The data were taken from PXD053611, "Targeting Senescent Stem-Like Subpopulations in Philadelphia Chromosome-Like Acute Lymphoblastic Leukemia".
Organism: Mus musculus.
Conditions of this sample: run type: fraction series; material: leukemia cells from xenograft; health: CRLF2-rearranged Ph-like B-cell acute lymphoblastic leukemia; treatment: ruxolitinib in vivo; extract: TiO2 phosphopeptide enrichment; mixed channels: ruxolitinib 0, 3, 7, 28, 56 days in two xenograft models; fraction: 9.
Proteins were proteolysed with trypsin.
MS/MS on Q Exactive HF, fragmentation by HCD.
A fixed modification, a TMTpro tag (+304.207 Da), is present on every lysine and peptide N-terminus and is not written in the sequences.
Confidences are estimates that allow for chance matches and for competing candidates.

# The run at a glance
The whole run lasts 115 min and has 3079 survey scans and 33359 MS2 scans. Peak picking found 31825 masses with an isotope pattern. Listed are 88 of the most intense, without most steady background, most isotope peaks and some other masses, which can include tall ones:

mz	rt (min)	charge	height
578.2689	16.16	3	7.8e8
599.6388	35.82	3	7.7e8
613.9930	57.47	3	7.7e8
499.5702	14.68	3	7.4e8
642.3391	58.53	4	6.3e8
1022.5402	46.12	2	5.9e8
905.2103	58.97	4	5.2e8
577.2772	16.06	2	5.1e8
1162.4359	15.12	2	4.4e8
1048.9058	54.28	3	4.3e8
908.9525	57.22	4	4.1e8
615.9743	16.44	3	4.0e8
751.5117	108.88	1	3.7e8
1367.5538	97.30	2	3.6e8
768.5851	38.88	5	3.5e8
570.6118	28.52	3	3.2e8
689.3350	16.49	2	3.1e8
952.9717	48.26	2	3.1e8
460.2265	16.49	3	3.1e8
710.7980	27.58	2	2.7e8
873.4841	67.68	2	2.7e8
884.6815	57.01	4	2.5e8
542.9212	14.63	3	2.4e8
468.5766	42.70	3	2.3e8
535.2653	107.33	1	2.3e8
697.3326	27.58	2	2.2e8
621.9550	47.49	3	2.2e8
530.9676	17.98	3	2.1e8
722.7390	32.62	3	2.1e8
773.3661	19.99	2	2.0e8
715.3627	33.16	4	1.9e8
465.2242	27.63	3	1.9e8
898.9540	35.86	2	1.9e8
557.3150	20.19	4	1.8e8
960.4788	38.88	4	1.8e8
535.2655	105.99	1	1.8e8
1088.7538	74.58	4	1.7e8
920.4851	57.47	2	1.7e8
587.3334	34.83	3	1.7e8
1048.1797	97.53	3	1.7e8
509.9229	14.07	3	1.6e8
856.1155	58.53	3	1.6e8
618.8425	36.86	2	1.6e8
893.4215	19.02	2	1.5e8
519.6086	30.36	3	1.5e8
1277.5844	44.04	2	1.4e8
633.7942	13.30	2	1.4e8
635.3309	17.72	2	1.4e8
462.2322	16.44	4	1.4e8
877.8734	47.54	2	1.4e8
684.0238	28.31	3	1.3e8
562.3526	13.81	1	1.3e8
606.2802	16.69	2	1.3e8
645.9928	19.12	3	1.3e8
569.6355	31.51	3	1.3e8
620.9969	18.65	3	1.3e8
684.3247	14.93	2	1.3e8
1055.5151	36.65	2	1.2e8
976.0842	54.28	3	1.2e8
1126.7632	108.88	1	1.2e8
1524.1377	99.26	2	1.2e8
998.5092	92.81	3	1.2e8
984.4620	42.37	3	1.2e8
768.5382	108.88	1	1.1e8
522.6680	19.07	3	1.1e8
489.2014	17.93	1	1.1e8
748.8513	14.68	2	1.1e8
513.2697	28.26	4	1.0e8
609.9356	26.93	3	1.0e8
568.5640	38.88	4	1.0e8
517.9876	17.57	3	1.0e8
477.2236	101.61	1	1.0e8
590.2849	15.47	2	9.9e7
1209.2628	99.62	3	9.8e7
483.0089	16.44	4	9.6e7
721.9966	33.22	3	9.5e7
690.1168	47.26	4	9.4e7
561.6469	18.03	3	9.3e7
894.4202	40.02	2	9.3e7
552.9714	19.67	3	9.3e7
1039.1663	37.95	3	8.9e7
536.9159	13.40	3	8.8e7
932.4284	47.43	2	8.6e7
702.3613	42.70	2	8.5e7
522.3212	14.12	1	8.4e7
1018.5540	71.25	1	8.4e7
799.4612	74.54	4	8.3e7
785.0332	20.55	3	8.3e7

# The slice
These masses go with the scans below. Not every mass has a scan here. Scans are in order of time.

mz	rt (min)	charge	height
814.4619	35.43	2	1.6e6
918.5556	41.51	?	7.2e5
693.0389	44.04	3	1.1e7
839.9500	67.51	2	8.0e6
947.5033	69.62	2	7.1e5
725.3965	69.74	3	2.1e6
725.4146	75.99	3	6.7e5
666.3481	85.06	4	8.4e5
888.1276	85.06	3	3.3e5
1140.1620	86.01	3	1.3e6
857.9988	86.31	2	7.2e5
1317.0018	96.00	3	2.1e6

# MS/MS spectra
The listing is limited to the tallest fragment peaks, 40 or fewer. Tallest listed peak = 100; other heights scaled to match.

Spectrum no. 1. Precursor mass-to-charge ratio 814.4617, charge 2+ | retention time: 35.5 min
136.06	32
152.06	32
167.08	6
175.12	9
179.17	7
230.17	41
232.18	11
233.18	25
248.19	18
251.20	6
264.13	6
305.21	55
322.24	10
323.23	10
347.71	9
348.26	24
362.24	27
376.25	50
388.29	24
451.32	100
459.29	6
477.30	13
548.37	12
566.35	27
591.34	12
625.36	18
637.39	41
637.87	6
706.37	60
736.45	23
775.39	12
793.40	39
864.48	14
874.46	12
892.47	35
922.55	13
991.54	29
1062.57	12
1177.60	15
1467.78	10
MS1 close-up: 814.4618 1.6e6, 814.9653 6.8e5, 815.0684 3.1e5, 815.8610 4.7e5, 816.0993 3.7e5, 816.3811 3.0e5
Annotated peaks:
451.32: y1
566.35: y2
637.39: y3
736.45: y4
922.55: y6
376.25: b1
477.30: b2
591.34: b3
706.37: b4
793.40: b5
892.47: b6
991.54: b7
1062.57: b8
1177.60: b9
459.29: b2-H2O
775.39: b5-H2O
874.46: b6-H2O
348.26: a1
864.48: a6
305.21: intact tag
Match: ATNDSVVADK (0.99)

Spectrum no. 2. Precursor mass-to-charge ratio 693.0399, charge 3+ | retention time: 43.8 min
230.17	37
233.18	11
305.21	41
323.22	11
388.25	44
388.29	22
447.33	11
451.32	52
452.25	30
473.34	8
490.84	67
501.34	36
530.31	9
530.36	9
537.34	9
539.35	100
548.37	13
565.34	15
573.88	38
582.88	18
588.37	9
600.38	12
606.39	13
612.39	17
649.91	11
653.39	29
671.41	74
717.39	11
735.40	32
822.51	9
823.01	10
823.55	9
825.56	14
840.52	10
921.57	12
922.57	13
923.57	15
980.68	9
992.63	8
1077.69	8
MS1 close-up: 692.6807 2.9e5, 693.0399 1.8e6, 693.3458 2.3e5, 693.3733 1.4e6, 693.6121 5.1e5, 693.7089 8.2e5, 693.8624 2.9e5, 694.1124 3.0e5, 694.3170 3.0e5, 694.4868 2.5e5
Annotated peaks:
451.32: y1
980.68: y3
490.84: y3(2+)
452.25: b1
565.34: b2
573.88: y5-H3PO4(2+)
501.34: b2-CH4SO
588.37: b3-CH4SO
735.40: b4-H3PO4
537.34: a2
305.21: intact tag
Match: M[+15.9949]IST[+79.9663]PS[+79.9663]PKK (0.75) or M[+15.9949]IS[+79.9663]TPS[+79.9663]PKK (0.25)
Localization is not certain.

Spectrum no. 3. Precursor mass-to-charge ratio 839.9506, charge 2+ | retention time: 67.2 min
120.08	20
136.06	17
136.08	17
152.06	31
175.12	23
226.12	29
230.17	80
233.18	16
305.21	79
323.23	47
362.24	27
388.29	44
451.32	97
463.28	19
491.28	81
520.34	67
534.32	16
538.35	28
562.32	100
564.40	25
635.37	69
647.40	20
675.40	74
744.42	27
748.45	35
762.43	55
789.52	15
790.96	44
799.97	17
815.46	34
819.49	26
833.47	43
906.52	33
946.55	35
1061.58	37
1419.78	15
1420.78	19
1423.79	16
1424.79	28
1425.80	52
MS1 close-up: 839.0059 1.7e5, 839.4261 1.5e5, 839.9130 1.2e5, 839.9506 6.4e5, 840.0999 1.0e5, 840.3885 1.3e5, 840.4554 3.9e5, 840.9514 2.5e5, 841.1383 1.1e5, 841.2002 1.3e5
Annotated peaks:
451.32: y1
362.24: b1
491.28: b2
562.32: b3
675.40: b4
762.43: b5
833.47: b6
946.55: b7
1061.58: b8
520.34: y2-H3PO4
635.37: y3-H3PO4
748.45: y4-H3PO4
819.49: y5-H3PO4
906.52: y6-H3PO4
744.42: b5-H2O
815.46: b6-H2O
463.28: a2
534.32: a3
647.40: a4
790.96: prec-H3PO4(2+)
305.21: intact tag
Match: GEALSALDS[+79.9663]K (0.99)

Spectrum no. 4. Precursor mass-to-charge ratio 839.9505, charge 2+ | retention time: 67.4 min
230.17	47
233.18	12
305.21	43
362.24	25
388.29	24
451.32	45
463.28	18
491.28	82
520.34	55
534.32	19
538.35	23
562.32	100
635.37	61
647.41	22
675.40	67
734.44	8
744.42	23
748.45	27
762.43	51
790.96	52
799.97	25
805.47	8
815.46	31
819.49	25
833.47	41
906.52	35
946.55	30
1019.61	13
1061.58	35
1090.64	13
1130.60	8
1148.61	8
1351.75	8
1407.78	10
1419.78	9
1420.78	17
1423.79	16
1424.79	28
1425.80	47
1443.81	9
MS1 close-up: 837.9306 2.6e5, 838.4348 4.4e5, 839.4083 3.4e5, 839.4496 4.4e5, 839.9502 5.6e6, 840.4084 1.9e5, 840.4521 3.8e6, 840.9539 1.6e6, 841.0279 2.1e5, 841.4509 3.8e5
Same precursor as scan 3 and at about the same time. The peaks in common include scan 3's b2, b3, b4, b5, b6, b7, b8 and y1.
Annotated peaks:
451.32: y1
362.24: b1
491.28: b2
562.32: b3
675.40: b4
762.43: b5
833.47: b6
946.55: b7
1061.58: b8
520.34: y2-H3PO4
635.37: y3-H3PO4
748.45: y4-H3PO4
819.49: y5-H3PO4
906.52: y6-H3PO4
1019.61: y7-H3PO4
1090.64: y8-H3PO4
744.42: b5-H2O
815.46: b6-H2O
1130.60: b9-H3PO4
463.28: a2
534.32: a3
647.41: a4
734.44: a5
805.47: a6
790.96: prec-H3PO4(2+)
305.21: intact tag
Match: GEALSALDS[+79.9663]K (0.99)

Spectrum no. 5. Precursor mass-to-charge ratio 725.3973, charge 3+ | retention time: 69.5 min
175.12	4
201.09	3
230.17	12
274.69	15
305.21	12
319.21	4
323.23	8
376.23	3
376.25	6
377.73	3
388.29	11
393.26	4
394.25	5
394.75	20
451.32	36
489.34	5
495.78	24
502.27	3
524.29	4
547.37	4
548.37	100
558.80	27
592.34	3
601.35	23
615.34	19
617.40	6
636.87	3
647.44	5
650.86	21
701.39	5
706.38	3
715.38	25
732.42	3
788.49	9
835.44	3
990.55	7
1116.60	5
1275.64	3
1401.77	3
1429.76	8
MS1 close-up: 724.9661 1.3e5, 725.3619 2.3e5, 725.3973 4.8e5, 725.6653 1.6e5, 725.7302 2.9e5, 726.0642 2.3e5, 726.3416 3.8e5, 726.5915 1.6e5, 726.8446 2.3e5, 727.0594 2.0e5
Annotated peaks:
451.32: y1
548.37: y2
274.69: y2(2+)
647.44: y3
788.49: b4
394.75: b4(2+)
990.55: b6
495.78: b6(2+)
524.29: b7(2+)
601.35: y9-H3PO4(2+)
1116.60: b8-H3PO4
558.80: b8-H3PO4(2+)
615.34: b9-H3PO4(2+)
650.86: b10-H3PO4(2+)
1429.76: b11-H3PO4
715.38: b11-H3PO4(2+)
201.09: AE internal
305.21: intact tag
Match: RLVDSDGS[+79.9663]LAEVPK (0.99)

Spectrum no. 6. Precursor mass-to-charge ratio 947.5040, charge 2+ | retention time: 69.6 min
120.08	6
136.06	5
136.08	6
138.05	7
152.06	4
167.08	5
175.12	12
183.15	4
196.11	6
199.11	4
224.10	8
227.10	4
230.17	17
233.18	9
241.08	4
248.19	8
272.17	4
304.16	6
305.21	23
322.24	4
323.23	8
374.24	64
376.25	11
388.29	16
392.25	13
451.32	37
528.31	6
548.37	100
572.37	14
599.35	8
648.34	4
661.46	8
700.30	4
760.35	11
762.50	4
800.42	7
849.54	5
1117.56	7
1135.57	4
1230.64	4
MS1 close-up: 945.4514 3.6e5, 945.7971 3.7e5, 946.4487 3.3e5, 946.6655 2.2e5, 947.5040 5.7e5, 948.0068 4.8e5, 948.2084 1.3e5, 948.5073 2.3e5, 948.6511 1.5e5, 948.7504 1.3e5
Annotated peaks:
451.32: y1
548.37: y2
661.46: y3
762.50: y4
849.54: y5
599.35: y8(2+)
528.31: b3-H3PO4
800.42: b6-H3PO4
1135.57: b9-H3PO4
120.08: immonium F
305.21: intact tag
Match: S[+79.9663]PGASNFSTLPK (0.70) or SPGAS[+79.9663]NFSTLPK (0.25)
Localization is not certain.

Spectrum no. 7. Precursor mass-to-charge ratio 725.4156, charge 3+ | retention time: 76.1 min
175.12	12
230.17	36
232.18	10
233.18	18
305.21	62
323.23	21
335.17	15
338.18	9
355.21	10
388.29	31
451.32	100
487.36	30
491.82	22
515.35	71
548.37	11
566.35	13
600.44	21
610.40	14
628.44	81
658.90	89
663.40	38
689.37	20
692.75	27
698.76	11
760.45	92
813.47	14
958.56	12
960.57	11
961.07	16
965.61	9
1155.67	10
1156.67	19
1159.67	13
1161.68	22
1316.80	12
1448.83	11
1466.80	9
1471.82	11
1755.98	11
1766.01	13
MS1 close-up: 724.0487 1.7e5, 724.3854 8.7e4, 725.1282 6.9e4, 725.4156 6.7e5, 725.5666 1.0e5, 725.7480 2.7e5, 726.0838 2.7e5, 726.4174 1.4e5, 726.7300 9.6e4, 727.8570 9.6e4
Annotated peaks:
451.32: y1
566.35: y2
663.40: y3
760.45: y4
515.35: b2
628.44: b3
491.82: b6(2+)
1448.83: y11-H3PO4
965.61: b6-NH3
1316.80: b10-H3PO4
658.90: b10-H3PO4(2+)
813.47: b13-H3PO4(2+)
487.36: a2
600.44: a3
692.75: prec-H3PO4(3+)
355.21: PTR internal
305.21: intact tag
Match: PLLPTRPPAS[+79.9663]PPDK (0.99)

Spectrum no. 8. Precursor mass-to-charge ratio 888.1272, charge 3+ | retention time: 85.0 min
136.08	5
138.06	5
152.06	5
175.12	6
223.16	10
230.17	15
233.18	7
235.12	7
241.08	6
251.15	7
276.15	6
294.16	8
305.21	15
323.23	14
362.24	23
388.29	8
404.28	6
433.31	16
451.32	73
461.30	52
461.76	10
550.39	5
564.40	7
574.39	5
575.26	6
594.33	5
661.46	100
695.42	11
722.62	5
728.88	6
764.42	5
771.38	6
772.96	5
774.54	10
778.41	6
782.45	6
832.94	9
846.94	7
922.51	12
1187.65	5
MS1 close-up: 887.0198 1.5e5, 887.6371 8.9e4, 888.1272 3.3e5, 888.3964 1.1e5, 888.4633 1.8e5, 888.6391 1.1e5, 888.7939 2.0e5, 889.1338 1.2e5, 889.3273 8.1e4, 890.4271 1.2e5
Annotated peaks:
451.32: y1
564.40: y2
661.46: y3
774.54: y4
362.24: b1
461.30: b2
695.42: b4
782.45: b5
764.42: y11-H2O(2+)
772.96: y12-H3PO4(2+)
922.51: b7-H3PO4
461.76: b7-H3PO4(2+)
433.31: a2
223.16: HI-CO internal
235.12: PH internal
251.15: HI internal
294.16: GVH internal
305.21: intact tag
Match: GVPHSAS[+79.9663]PVS[+79.9663]PDGVHIPLK (0.98)

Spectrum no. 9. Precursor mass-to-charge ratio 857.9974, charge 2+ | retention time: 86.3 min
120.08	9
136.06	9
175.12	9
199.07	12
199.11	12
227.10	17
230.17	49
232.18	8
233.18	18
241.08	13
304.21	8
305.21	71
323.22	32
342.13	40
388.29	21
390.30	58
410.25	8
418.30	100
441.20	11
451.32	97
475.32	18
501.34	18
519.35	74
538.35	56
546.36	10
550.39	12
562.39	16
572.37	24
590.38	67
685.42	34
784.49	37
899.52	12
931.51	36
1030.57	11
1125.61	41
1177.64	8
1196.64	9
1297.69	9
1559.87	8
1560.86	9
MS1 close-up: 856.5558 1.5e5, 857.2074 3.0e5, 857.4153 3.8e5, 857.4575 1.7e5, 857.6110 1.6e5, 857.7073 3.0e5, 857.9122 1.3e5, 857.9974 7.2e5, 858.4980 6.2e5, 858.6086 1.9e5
Annotated peaks:
451.32: y1
538.35: y2
685.42: y3
784.49: y4
899.52: y5
1125.61: y7
1196.64: y8
1297.69: y9
418.30: b1
519.35: b2
590.38: b3
931.51: b6
1030.57: b7
1177.64: b8
501.34: b2-H2O
572.37: b3-H2O
390.30: a1
562.39: a3
199.11: PE-CO internal
227.10: PE internal
342.13: PED internal
441.20: PEDV internal
120.08: immonium F
305.21: intact tag
Match: LTAPEDVFSK (0.99)

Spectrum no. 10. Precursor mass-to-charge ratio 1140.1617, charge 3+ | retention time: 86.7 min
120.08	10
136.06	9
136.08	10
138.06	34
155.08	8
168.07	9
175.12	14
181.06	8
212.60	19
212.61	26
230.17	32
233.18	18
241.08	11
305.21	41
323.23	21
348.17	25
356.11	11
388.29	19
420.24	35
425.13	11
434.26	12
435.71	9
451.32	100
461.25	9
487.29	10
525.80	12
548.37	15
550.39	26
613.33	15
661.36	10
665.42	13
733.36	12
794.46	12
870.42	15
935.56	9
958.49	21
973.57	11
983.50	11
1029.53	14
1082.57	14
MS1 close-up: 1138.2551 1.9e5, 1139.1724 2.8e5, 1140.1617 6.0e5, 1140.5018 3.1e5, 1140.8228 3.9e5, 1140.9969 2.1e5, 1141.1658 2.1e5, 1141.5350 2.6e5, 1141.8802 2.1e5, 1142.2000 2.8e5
Annotated peaks:
451.32: y1
935.56: y5
525.80: y6(2+)
420.24: b1
120.08: immonium F
136.08: immonium Y
305.21: intact tag
Match: N[+0.9840]TFT[+79.9663]AWS[+79.9663]EEDSDYEIDDRDVNK (0.30) or something else (0.70)

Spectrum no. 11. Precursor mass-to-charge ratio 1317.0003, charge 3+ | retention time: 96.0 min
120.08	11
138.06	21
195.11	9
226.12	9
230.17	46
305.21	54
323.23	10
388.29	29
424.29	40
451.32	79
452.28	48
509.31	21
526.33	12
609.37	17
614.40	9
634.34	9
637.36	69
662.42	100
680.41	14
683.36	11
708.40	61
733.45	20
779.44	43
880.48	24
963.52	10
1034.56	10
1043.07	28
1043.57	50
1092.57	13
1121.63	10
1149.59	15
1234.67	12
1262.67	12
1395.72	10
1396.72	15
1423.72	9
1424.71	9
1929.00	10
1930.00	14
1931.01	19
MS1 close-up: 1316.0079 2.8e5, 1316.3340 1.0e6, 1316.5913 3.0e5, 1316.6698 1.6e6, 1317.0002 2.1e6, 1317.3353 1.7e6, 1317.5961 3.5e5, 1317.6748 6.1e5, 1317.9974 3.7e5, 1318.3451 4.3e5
Annotated peaks:
451.32: y1
662.42: y3
733.45: y4
1234.67: y9
1043.07: y17(2+)
452.28: b1
509.31: b2
637.36: b3
708.40: b4
779.44: b5
880.48: b6
1034.56: y17-NH3(2+)
963.52: b7-CH4SO
1092.57: b8-CH4SO
1149.59: b9-CH4SO
1262.67: b10-CH4SO
424.29: a1
609.37: a3
680.41: a4
195.11: PP internal
226.12: APG internal
683.36: PPAFNR internal
120.08: immonium F
305.21: intact tag
1043.57: y17(2+) 13C
Match: FGQAATM[+15.9949]EGIGAIGGT[+79.9663]PPAFNRPAPGAEFAPNK isolated at M+2 (0.65) or FGQAATM[+15.9949]EGIGAIGGT[+79.9663]PPAFN[+0.9840]RPAPGAEFAPNK isolated at M+1 (0.25)
A deamidated peptide is hard to tell from a heavier isotope of the unmodified one.

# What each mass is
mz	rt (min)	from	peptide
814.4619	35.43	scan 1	ATNDSVVADK
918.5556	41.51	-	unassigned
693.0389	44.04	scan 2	M[+15.9949]IST[+79.9663]PS[+79.9663]PKK (site uncertain)
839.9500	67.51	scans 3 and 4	GEALSALDS[+79.9663]K
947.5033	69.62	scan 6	S[+79.9663]PGASNFSTLPK (site uncertain)
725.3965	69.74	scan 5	RLVDSDGS[+79.9663]LAEVPK
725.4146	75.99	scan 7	PLLPTRPPAS[+79.9663]PPDK
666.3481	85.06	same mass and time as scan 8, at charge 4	GVPHSAS[+79.9663]PVS[+79.9663]PDGVHIPLK
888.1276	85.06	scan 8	GVPHSAS[+79.9663]PVS[+79.9663]PDGVHIPLK
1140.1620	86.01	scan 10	N[+0.9840]TFT[+79.9663]AWS[+79.9663]EEDSDYEIDDRDVNK (only a guess)
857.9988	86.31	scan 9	LTAPEDVFSK
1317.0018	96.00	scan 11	FGQAATM[+15.9949]EGIGAIGGT[+79.9663]PPAFNRPAPGAEFAPNK isolated at M+2 (uncertain)